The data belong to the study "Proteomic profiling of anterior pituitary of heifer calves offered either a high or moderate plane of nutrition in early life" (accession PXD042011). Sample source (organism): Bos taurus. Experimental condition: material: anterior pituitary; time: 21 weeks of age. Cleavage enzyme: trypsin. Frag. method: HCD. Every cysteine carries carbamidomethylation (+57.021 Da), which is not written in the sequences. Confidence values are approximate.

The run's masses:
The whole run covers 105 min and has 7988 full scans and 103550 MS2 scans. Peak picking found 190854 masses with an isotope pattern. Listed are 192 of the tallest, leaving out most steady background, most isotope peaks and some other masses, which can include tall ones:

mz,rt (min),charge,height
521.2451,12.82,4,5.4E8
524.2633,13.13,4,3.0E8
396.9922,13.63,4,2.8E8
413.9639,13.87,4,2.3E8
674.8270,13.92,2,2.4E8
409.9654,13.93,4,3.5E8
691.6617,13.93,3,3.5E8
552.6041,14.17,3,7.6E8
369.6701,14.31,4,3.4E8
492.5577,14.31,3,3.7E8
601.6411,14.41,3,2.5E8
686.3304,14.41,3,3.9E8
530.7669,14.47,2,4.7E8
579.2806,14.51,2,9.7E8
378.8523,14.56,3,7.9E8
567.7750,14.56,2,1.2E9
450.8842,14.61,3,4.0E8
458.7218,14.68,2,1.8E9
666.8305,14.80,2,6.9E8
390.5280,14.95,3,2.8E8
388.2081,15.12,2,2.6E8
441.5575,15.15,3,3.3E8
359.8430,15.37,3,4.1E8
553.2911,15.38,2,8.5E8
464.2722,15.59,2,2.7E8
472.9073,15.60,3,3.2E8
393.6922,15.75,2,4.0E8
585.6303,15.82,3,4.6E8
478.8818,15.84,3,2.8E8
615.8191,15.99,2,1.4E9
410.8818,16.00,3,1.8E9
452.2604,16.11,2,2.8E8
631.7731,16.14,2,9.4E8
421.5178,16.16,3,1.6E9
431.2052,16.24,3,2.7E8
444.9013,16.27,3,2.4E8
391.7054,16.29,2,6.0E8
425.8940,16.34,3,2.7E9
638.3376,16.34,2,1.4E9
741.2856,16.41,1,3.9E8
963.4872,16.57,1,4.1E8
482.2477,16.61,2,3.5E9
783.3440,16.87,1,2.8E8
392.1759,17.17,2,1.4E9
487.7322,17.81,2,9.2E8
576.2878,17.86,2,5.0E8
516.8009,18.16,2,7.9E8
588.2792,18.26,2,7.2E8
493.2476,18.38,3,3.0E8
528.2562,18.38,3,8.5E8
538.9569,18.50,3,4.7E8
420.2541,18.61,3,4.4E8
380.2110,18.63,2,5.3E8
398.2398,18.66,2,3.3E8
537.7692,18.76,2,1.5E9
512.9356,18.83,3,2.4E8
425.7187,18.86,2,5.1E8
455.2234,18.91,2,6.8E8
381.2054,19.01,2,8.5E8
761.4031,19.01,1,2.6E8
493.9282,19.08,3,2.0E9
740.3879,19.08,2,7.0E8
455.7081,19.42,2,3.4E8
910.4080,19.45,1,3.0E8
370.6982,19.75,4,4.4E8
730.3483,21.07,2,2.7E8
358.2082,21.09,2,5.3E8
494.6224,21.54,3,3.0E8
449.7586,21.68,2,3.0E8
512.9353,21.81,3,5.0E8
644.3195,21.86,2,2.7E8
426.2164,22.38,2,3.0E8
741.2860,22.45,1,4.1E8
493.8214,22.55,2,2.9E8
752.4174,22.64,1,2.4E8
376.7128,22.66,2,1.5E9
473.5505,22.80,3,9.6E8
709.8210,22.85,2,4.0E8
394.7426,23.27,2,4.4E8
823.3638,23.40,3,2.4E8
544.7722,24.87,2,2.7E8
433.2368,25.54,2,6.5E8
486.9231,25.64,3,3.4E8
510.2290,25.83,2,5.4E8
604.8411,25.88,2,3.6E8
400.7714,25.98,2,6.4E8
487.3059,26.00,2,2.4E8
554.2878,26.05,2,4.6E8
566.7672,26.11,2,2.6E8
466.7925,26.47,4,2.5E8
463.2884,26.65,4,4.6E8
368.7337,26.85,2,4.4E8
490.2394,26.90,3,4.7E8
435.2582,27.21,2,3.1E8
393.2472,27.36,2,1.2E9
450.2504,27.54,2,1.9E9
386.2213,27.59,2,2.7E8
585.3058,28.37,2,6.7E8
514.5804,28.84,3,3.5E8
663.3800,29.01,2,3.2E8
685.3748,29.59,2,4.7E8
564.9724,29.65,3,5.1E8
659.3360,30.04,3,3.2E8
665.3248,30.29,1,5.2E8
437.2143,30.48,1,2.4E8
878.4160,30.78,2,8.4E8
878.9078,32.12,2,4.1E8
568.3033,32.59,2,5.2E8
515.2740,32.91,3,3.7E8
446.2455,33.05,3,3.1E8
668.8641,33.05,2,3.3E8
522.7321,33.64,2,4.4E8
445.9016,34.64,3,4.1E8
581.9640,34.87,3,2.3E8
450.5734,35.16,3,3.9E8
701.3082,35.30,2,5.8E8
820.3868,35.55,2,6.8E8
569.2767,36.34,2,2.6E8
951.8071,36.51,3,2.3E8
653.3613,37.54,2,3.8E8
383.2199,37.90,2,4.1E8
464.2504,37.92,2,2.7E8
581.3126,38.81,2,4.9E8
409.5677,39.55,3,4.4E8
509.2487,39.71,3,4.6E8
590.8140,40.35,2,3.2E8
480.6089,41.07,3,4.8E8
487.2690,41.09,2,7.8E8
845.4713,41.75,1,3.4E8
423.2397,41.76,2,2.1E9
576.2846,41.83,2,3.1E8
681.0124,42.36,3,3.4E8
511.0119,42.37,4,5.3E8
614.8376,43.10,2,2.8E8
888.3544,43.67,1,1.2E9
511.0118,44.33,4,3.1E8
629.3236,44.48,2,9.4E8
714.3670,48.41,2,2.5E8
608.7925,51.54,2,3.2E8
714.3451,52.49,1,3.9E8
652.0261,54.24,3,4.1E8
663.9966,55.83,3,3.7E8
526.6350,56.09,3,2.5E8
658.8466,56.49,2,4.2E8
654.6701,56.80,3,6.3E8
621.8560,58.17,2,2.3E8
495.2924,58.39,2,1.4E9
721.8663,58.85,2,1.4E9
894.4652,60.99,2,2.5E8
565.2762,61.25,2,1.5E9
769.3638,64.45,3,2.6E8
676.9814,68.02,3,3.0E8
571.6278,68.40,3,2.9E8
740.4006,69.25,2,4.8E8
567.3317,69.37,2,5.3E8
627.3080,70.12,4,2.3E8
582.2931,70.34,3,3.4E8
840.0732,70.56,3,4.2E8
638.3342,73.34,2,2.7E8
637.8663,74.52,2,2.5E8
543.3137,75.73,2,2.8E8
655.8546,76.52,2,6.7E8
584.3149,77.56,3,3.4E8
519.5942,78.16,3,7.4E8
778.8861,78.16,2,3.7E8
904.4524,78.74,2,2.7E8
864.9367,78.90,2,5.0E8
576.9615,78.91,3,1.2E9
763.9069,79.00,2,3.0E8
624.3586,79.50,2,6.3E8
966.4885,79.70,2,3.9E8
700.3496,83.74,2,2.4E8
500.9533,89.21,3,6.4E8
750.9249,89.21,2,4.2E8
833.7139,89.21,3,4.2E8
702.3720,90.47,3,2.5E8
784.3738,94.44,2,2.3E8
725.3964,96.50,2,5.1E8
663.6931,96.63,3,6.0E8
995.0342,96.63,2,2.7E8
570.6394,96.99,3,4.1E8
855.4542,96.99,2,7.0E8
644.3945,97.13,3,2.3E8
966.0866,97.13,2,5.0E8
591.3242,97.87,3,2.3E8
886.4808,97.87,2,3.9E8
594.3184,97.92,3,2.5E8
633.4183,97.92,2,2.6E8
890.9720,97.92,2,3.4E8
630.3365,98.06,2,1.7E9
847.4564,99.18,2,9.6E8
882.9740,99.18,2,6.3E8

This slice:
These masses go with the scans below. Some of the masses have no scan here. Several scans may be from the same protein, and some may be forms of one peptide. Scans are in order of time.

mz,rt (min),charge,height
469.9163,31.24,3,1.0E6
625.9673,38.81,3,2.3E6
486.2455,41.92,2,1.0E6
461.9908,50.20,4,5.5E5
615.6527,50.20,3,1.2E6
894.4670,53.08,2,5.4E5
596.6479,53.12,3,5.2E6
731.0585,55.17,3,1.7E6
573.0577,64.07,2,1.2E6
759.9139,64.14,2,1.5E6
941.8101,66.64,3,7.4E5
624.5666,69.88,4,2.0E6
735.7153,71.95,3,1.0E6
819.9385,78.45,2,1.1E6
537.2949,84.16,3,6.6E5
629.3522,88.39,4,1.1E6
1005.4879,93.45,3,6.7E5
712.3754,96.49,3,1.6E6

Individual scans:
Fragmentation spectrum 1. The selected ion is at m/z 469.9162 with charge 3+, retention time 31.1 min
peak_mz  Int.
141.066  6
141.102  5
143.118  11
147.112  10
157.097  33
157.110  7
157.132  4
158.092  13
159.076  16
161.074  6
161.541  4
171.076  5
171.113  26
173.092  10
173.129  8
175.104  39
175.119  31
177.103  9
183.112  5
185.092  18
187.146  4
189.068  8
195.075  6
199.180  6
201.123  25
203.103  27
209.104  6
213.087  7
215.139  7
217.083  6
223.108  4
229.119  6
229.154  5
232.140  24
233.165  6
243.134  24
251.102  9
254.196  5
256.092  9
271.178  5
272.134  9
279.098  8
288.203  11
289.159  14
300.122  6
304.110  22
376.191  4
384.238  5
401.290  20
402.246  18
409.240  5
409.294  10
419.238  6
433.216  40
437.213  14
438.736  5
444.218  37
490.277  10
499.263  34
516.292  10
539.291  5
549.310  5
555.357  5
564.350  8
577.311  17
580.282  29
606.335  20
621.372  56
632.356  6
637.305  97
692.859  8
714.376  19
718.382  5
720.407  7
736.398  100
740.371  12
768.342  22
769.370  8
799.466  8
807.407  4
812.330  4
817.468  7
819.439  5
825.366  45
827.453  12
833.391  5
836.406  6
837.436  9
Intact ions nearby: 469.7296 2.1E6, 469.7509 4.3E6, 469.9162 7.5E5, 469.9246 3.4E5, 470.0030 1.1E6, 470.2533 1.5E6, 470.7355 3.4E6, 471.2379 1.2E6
Leading candidate: DRLSIELHPDGR - 65%
From: Transcription initiation factor TFIID subunit 7 (TAF7, Q2HJG8), if the peptide is right
Fragment assignments:
y1-H2O: 157.11
y1-NH3: 158.09
y1: 175.12
y2: 232.14
b2: 272.13
y4: 444.22
b10-NH3++: 580.28
b6: 714.38
a7: 799.47
b7: 827.45

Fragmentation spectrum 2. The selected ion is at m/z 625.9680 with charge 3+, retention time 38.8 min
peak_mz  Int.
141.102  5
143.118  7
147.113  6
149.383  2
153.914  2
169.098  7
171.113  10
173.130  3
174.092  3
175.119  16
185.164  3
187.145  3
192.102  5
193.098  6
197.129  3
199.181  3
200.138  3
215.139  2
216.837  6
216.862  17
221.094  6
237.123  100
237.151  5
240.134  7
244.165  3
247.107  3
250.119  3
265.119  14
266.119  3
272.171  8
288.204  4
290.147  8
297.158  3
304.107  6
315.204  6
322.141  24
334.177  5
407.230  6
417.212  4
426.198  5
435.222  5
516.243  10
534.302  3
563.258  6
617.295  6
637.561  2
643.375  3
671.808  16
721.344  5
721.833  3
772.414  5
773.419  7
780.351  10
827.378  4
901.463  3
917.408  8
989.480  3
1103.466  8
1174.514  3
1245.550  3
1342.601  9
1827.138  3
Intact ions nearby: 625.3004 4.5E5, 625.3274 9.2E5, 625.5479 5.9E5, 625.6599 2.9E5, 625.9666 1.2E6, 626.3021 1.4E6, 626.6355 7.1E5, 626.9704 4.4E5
Leading candidate: TYGLVPAAGEHYTPEDR - 99%
From: Melanotransferrin (MELTF, E1BG25)
Fragment assignments:
internal PA-CO: 141.10
internal GL-CO: 143.12
internal PA: 169.10
internal GL: 171.11
y1: 175.12
internal YG-CO: 193.10
internal VP: 197.13
internal YG: 221.09
a2: 237.12
internal PAA: 240.13
b2-H2O: 247.11
b2: 265.12
y2: 290.15
internal PAAG: 297.16
b3: 322.14
internal YGL: 334.18
a4: 407.23
b4-H2O: 417.21
internal PAAGE: 426.20
b4: 435.22
y4: 516.24
b5: 534.30
internal PAAGEH: 563.26
y5: 617.30
y12++: 671.81
y13++: 721.34
b8: 773.42
y6: 780.35
y7: 917.41
y9: 1103.47
y10: 1174.51
y11: 1245.55
y12: 1342.60

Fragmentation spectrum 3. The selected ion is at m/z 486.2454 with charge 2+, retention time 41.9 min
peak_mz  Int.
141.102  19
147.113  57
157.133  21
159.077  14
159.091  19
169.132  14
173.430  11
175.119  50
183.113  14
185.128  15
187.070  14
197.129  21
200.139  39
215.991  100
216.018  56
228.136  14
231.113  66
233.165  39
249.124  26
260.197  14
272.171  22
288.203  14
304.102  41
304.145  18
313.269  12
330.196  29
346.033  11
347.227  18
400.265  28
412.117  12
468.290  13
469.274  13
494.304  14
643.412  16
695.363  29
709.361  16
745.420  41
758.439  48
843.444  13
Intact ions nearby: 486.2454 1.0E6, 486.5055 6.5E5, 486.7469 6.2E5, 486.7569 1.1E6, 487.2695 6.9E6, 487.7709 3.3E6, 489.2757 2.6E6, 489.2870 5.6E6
Leading candidate: EFSNFSIK - 98%
From: Uncharacterized protein (IFI16, A0A3Q1MUY5)
Fragment assignments:
y1: 147.11
a2: 249.12
y2: 260.20
y3-NH3: 330.20
y3: 347.23
y4: 494.30
y6: 695.36

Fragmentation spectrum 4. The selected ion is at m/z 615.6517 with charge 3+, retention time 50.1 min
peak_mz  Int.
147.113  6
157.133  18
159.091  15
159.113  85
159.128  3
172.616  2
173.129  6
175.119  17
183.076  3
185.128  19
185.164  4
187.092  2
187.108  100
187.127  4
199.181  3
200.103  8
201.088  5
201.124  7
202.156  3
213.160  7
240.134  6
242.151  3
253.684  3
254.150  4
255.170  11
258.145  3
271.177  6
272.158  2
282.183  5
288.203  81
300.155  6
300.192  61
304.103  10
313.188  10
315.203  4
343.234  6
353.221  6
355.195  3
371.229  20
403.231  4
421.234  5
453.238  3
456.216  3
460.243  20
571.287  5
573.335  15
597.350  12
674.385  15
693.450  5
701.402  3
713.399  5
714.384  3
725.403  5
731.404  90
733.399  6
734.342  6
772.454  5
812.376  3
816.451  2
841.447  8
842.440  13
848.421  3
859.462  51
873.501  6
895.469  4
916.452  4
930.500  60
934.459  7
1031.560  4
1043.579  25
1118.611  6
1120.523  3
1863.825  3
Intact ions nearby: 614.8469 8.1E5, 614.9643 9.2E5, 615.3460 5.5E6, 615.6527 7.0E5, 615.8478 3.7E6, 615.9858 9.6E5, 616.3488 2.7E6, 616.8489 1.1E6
Leading candidate: ARVDEYLSWQHTALR - 99%
From: Glutathione S-transferase theta 2 (GSTT2, A0ABI0P3R2)
Fragment assignments:
W immonium: 159.09
y1: 175.12
y2-NH3: 271.18
y2: 288.20
b5: 571.29
y5: 597.35
y6: 725.40
b6: 734.34
b8-H2O: 916.45
b8: 934.46
b9: 1120.52

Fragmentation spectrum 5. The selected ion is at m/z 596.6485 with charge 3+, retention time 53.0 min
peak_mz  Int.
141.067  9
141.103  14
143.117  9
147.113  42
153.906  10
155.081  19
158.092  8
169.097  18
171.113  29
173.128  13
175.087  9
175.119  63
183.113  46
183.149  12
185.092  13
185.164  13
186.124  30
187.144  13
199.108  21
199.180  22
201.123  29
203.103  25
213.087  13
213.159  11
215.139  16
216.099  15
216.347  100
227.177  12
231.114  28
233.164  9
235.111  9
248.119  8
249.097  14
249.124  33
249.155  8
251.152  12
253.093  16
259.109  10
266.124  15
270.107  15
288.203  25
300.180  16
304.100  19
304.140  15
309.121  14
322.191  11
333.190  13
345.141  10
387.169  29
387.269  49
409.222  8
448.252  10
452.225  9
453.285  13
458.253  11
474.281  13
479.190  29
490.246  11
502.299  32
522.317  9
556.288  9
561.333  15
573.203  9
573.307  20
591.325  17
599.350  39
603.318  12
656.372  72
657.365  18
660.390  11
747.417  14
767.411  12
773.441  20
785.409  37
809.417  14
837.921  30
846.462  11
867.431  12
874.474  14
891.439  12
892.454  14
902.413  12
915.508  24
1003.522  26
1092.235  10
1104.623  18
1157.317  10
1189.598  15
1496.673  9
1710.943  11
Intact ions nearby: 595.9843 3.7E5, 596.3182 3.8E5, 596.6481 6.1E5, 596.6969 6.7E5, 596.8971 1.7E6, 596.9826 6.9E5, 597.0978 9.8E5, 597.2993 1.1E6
Leading candidate: LGVFRAETEEGPDVLR - 99%
From: Protein transport protein Sec23B (SEC23B, Q3SZN2)
Fragment assignments:
a2: 143.12
y1-NH3: 158.09
b2: 171.11
y1: 175.12
internal GPD: 270.11
y2: 288.20
y5++: 300.18
y3: 387.27
internal VFRA: 474.28
y4: 502.30
y5: 599.35
y6: 656.37
y7-H2O: 767.41
b7: 773.44
y7: 785.41
y14++: 809.42
y15++: 837.92
b8: 874.47
b9: 1003.52
b11: 1189.60

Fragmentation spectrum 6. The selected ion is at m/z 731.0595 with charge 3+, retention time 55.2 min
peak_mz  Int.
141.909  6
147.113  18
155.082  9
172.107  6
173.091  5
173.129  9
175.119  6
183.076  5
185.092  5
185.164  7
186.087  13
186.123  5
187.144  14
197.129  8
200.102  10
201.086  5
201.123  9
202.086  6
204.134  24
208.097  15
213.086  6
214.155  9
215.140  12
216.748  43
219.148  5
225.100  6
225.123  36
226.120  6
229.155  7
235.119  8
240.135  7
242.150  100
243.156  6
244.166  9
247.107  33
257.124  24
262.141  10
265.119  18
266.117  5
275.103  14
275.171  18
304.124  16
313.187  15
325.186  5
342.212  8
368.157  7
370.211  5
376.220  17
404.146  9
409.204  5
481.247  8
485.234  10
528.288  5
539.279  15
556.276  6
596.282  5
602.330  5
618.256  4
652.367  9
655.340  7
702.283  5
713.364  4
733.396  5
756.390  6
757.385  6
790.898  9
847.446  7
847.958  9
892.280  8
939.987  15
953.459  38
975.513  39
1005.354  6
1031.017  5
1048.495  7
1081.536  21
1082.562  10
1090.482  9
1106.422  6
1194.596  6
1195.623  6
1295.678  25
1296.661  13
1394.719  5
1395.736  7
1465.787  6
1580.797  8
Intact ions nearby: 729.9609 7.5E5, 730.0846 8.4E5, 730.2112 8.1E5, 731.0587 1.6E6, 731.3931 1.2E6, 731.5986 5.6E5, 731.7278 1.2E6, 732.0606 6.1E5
Leading candidate: IQAGQIDAVTLKGEDIYTAGK - 99%
From: Melanotransferrin (MELTF, E1BG25)
Fragment assignments:
y1: 147.11
internal TA-H2O: 155.08
internal QA-CO: 172.11
internal TA: 173.09
internal VT-CO: 173.13
internal GQ: 186.09
y2-H2O: 186.12
internal TL-CO: 187.14
internal TL-H2O: 197.13
internal QA: 200.10
internal VT: 201.12
y2: 204.13
a2: 214.16
internal TL: 215.14
b2-NH3: 225.12
b2: 242.15
internal YT-H2O: 247.11
internal QAG: 257.12
internal YT: 265.12
y3: 275.17
b3: 313.19
a4: 342.21
b4: 370.21
y4: 376.22
b5-NH3: 481.25
y5: 539.28
y6: 652.37
y14++: 733.40
y16++: 847.45
y18++: 939.99
y9: 953.46
y19++: 975.51
y20-NH3++: 1031.02
y10: 1081.54
y12: 1295.68
y14: 1465.79
y15: 1580.80

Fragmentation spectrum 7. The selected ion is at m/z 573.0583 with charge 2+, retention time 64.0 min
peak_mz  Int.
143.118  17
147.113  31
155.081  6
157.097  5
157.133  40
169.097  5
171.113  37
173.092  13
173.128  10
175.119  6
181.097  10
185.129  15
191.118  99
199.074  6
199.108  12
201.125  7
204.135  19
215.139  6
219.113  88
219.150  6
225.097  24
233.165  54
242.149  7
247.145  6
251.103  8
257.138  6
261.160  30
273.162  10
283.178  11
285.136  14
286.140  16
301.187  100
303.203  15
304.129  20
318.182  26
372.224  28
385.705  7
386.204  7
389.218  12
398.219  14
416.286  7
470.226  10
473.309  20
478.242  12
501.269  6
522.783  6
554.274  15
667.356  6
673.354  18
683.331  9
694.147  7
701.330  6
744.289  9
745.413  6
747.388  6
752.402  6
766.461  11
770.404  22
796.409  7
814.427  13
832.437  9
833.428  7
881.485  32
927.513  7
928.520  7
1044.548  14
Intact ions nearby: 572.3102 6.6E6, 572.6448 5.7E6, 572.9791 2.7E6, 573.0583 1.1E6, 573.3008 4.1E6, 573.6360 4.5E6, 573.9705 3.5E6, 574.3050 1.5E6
Leading candidate: not identified
Part of the spectrum fits: LFIFHSSLPTAEAPGK, 3+, precursor 572.31. Ions: y1 147.11, y2 204.14, b2 261.16, y3 301.19, y4 372.22, y5 501.27, y7 673.35, y8 770.40, b7 832.44

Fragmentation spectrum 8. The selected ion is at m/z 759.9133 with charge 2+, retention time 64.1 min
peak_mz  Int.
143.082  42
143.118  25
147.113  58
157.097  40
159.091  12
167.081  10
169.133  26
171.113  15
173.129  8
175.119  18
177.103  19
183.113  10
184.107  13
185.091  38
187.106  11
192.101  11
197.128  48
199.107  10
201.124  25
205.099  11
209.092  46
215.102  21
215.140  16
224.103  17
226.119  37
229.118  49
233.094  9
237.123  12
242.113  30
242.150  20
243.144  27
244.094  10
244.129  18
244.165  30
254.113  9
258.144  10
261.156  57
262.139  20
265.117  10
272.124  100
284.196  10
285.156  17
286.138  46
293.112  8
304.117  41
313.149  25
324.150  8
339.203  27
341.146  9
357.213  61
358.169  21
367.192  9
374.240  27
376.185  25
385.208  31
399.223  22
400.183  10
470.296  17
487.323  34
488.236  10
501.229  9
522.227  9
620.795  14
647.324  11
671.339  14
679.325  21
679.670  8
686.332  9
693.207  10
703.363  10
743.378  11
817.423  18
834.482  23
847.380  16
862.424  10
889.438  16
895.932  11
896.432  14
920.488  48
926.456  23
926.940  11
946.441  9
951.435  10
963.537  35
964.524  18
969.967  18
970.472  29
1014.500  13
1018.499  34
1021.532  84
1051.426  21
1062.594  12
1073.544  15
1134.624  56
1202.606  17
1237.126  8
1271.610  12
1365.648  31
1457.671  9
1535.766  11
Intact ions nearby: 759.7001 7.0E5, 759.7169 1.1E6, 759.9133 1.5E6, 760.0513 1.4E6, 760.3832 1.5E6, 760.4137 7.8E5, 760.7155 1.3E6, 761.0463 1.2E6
Leading candidate: VDGLLTCSSVLINK - 99%
From: N(G),N(G)-dimethylarginine dimethylaminohydrolase 1 (DDAH1, P56965)
Fragment assignments:
y1: 147.11
a2: 187.11
b2: 215.10
y2-H2O: 243.14
a3: 244.13
b3-H2O: 254.11
y2: 261.16
b3: 272.12
internal GLL: 284.20
internal DGL: 286.14
y3-NH3: 357.21
y3: 374.24
b4: 385.21
internal DGLL: 399.22
y4-NH3: 470.30
y4: 487.32
y8: 920.49
b10-H2O: 1014.50
y9: 1021.53
y10: 1134.62
Probable co-eluting peptide: AAVPSGASTGIYEALELRDNDK, 3+, precursor 759.72. Ions: b2 143.08, b3 242.15, y2 262.14, b4 339.20, y3 376.19, y7 889.44, y10 1202.61, y13 1535.77

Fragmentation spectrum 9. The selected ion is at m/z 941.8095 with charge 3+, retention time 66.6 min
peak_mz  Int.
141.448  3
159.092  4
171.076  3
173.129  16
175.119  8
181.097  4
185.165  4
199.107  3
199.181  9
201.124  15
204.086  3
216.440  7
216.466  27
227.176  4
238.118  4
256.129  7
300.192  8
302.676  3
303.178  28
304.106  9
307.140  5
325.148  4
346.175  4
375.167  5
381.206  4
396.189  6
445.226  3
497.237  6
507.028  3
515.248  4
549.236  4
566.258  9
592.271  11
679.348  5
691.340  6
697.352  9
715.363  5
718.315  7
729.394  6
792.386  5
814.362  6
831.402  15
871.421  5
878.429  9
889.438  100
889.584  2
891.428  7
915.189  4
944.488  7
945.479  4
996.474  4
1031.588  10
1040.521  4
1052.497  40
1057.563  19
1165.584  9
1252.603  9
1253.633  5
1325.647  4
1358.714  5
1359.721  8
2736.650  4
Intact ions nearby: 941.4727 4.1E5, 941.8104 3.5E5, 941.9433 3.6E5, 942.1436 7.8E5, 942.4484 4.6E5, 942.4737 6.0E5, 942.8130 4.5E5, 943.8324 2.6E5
Leading candidate: IIPYNQSQLPGTSATSLYPTVSSDQR - 99%
From: Uncharacterized protein (IFI16, A0A3Q1MUY5)
Fragment assignments:
internal SL-CO: 173.13
y1: 175.12
internal PT-H2O: 181.10
internal PT: 199.11
a2: 199.18
internal SL: 201.12
b2: 227.18
internal PGT-H2O: 238.12
internal PGT: 256.13
y2: 303.18
y6++: 346.18
internal PYN: 375.17
y8++: 445.23
internal PGTSAT: 515.25
y5: 592.27
y6: 691.34
internal PYNQSQ: 718.32
b6: 729.39
y7: 792.39
y8-H2O: 871.42
y8: 889.44
b8: 944.49
y9: 1052.50
b9: 1057.56
y10: 1165.58
y11: 1252.60

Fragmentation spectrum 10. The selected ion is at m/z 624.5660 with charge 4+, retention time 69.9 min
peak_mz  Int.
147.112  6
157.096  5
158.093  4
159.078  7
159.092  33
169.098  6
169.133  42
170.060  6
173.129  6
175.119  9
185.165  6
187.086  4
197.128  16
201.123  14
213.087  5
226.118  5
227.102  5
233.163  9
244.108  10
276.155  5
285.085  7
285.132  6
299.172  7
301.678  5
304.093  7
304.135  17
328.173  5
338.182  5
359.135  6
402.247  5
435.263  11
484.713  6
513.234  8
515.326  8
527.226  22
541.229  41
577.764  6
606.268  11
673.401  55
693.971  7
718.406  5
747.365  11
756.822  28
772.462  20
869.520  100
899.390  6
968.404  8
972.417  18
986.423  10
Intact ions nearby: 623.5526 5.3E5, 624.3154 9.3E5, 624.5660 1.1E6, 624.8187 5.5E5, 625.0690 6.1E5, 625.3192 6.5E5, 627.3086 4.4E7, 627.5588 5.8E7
Leading candidate: RSCHPGFGSPAGWDIPVGTLVQR picked at isotope +1 - 99%
From: Melanotransferrin (MELTF, E1BG25)
Fragment assignments:
internal VG: 157.10
y1-NH3: 158.09
W immonium: 159.09
internal PA: 169.10
internal PV-CO: 169.13
y1: 175.12
internal PV: 197.13
internal PAG: 226.12
internal GW: 244.11
internal GWD: 359.14
y3: 402.25
y8++: 435.26
b9-H2O++: 484.71
a4: 513.23
y4: 515.33
internal PAGWD: 527.23
b4: 541.23
b11++: 577.76
b12++: 606.27
y6: 673.40
b14++: 756.82
y7: 772.46
y8: 869.52
b8: 899.39
b9-H2O: 968.40
b9: 986.42

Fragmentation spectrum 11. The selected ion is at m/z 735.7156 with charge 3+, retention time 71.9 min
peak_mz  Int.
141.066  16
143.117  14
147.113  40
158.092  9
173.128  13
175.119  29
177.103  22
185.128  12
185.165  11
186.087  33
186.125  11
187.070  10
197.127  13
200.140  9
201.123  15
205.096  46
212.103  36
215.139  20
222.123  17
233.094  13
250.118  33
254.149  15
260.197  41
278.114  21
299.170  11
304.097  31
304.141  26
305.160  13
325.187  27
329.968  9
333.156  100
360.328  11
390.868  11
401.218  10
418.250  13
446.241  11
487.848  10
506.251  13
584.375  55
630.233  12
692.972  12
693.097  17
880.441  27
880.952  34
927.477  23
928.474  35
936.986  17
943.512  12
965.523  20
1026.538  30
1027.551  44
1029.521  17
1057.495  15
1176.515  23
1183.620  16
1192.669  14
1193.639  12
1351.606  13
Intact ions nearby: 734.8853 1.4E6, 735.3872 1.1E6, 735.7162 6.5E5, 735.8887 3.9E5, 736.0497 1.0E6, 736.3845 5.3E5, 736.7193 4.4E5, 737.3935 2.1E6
Leading candidate: FGQLGLNDENDRYVPNLLK - 90%
From: Probable E3 ubiquitin-protein ligase HERC4 (HERC4, A0A3Q1LS42)
Fragment assignments:
y1: 147.11
a2: 177.10
b2: 205.10
y2: 260.20
internal GQL: 299.17
a3: 305.16
internal PNL: 325.19
b3: 333.16
b4: 446.24
y5: 584.38
y15++: 880.44
y16-NH3++: 928.47
y16++: 936.99
y18++: 1029.52

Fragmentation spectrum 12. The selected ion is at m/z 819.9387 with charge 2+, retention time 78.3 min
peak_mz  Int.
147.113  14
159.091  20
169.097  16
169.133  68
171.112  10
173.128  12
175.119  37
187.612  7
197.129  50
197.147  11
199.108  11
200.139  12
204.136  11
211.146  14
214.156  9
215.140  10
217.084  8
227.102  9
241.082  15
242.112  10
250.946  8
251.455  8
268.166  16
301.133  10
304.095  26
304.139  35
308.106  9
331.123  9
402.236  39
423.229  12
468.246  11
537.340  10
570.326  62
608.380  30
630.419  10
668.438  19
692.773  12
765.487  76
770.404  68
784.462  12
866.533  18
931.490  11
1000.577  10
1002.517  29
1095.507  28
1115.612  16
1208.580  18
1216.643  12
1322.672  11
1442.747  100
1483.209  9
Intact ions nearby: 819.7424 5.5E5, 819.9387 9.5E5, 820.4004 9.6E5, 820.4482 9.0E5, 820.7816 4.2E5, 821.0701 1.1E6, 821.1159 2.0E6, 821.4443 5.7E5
Leading candidate: VPPETLANTLAELDR - 99%
From: Glutathione S-transferase theta 2 (GSTT2, A0ABI0P3R2)
Fragment assignments:
a2: 169.13
y1: 175.12
b2: 197.13
b4: 423.23
y14++: 770.40
y8: 931.49
y9: 1002.52
y10: 1115.61
y11: 1216.64
y13: 1442.75

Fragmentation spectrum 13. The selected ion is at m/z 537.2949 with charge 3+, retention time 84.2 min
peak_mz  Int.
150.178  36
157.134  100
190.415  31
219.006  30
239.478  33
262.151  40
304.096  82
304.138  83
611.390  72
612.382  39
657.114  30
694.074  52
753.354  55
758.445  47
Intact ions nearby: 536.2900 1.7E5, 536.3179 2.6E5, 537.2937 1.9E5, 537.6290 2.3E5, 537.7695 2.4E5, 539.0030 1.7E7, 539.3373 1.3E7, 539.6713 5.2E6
Leading candidate: RLDLIFVTFQDSR - 90%
From: Transmembrane protein 63C (TMEM63C, F1N285)
Fragment assignments:
y2: 262.15
b5: 611.39
y6: 753.35
b6: 758.45

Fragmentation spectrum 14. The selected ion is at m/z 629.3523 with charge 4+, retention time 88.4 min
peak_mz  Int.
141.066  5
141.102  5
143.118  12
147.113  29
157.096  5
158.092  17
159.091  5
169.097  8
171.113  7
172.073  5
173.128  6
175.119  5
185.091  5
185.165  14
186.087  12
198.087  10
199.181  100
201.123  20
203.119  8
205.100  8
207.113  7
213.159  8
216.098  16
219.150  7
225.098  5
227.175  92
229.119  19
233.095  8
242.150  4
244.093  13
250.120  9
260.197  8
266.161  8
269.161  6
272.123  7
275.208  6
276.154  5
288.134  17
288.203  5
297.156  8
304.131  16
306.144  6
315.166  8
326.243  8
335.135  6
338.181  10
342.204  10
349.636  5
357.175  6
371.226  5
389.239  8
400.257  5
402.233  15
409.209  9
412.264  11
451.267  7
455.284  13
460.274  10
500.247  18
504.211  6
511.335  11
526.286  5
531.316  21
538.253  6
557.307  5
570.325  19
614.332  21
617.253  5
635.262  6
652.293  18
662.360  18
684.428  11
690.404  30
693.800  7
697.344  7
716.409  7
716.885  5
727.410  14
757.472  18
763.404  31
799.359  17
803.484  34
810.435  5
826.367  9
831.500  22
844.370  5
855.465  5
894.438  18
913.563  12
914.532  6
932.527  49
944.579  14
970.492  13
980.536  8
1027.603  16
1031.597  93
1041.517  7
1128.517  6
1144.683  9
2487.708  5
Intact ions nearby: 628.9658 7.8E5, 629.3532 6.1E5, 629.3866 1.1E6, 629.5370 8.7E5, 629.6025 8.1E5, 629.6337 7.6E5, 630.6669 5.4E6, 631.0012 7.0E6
Leading candidate: ISHLYLQDLGTFVNGVFVVHKK - 99%
From: Uncharacterized protein (IFI16, A0A3Q1MUY5)
Fragment assignments:
y1: 147.11
a2: 173.13
b2: 201.12
y2: 275.21
b3: 338.18
y3: 412.26
b4: 451.27
y4: 511.34
b5: 614.33
y13++: 716.41
b6: 727.41
y6: 757.47
b7: 855.47
y8: 913.56
b8: 970.49
y9: 1027.60

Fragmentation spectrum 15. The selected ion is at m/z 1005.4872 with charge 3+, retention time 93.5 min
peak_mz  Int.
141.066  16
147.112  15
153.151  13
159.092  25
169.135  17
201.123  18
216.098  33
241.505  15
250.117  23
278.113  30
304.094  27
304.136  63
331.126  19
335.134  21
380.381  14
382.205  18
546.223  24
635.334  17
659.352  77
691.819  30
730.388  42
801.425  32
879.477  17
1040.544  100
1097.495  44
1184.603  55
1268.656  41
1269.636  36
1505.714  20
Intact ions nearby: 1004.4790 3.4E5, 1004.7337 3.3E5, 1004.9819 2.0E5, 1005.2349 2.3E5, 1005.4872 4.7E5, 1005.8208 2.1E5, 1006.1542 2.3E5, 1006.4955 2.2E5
Leading candidate: SQSQDPFADLGDLSAGLQGSPAAAAPGGFGPK - 90%
From: Cyclin-G-associated kinase (GAK, F1MIB2)
Fragment assignments:
y1: 147.11
internal LS: 201.12
b2: 216.10
internal SQD: 331.13
internal PAAAA: 382.21
b5: 546.22
y7: 659.35
y8: 730.39
y9: 801.43
y12: 1040.54
y14: 1184.60

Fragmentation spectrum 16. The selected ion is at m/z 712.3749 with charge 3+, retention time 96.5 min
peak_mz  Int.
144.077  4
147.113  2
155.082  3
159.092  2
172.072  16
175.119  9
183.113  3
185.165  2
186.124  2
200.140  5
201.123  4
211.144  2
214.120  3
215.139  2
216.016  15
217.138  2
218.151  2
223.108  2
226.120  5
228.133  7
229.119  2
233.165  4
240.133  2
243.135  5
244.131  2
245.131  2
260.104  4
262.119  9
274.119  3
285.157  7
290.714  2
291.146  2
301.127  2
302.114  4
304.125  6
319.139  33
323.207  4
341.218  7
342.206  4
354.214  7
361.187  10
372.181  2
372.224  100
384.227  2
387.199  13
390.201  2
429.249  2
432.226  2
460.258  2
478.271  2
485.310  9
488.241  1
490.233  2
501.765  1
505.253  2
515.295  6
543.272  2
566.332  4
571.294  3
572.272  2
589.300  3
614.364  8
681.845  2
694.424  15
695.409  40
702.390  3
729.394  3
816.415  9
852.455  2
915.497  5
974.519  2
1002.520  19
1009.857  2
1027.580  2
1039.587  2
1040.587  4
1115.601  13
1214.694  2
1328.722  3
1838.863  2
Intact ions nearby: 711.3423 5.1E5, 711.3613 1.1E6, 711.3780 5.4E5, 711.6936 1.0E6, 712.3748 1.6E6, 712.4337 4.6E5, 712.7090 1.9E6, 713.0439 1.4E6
Leading candidate: NGFLEVFNVISVSDVKPDR - 99%
From: Uncharacterized protein (IFI16, A0A3Q1MUY5)
Fragment assignments:
a2: 144.08
b2: 172.07
y1: 175.12
a3: 291.15
b3-H2O: 301.13
b3-NH3: 302.11
b3: 319.14
internal LEV: 342.21
internal VFN: 361.19
y3: 387.20
internal FLE: 390.20
b4: 432.23
internal VFNV: 460.26
internal EVFN: 490.23
y9++: 501.77
y4: 515.30
y5: 614.36
y6: 729.39
y7: 816.42
y15++: 852.46
y8: 915.50
y9: 1002.52
y10: 1115.60
y11: 1214.69
y12: 1328.72

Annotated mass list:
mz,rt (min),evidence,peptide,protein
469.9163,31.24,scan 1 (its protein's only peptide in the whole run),DRLSIELHPDGR (uncertain),"TAF7, if the peptide is right (rests on one peptide)"
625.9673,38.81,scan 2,TYGLVPAAGEHYTPEDR,MELTF
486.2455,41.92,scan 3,EFSNFSIK,IFI16
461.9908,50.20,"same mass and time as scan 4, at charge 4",ARVDEYLSWQHTALR,GSTT2
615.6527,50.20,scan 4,ARVDEYLSWQHTALR,GSTT2
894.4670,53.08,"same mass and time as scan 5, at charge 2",LGVFRAETEEGPDVLR,SEC23B
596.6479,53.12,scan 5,LGVFRAETEEGPDVLR,SEC23B
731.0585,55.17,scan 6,IQAGQIDAVTLKGEDIYTAGK,MELTF
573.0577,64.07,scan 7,unknown,-
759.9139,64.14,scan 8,VDGLLTCSSVLINK,DDAH1
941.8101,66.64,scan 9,IIPYNQSQLPGTSATSLYPTVSSDQR,IFI16
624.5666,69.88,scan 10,RSCHPGFGSPAGWDIPVGTLVQR picked at isotope +1,MELTF
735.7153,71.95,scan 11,FGQLGLNDENDRYVPNLLK,HERC4
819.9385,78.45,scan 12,VPPETLANTLAELDR,GSTT2
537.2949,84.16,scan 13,RLDLIFVTFQDSR,TMEM63C
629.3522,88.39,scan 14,ISHLYLQDLGTFVNGVFVVHKK,IFI16
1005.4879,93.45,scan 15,SQSQDPFADLGDLSAGLQGSPAAAAPGGFGPK,GAK
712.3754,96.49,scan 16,NGFLEVFNVISVSDVKPDR,IFI16

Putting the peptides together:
- Scans 2, 6 and 10: 3 peptides of Melanotransferrin (MELTF, E1BG25). These scans cover residues 410-447 and 474-496 of its 739 residues.
- Scans 3, 9, 14 and 16: 4 peptides of Uncharacterized protein (IFI16, A0A3Q1MUY5). These scans cover residues 147-172, 180-187, 335-353 and 371-392 of its 467 residues.
- Scans 4 and 12: 2 peptides of Glutathione S-transferase theta 2 (GSTT2, A0ABI0P3R2). These scans cover residues 135-149 and 170-184 of its 300 residues.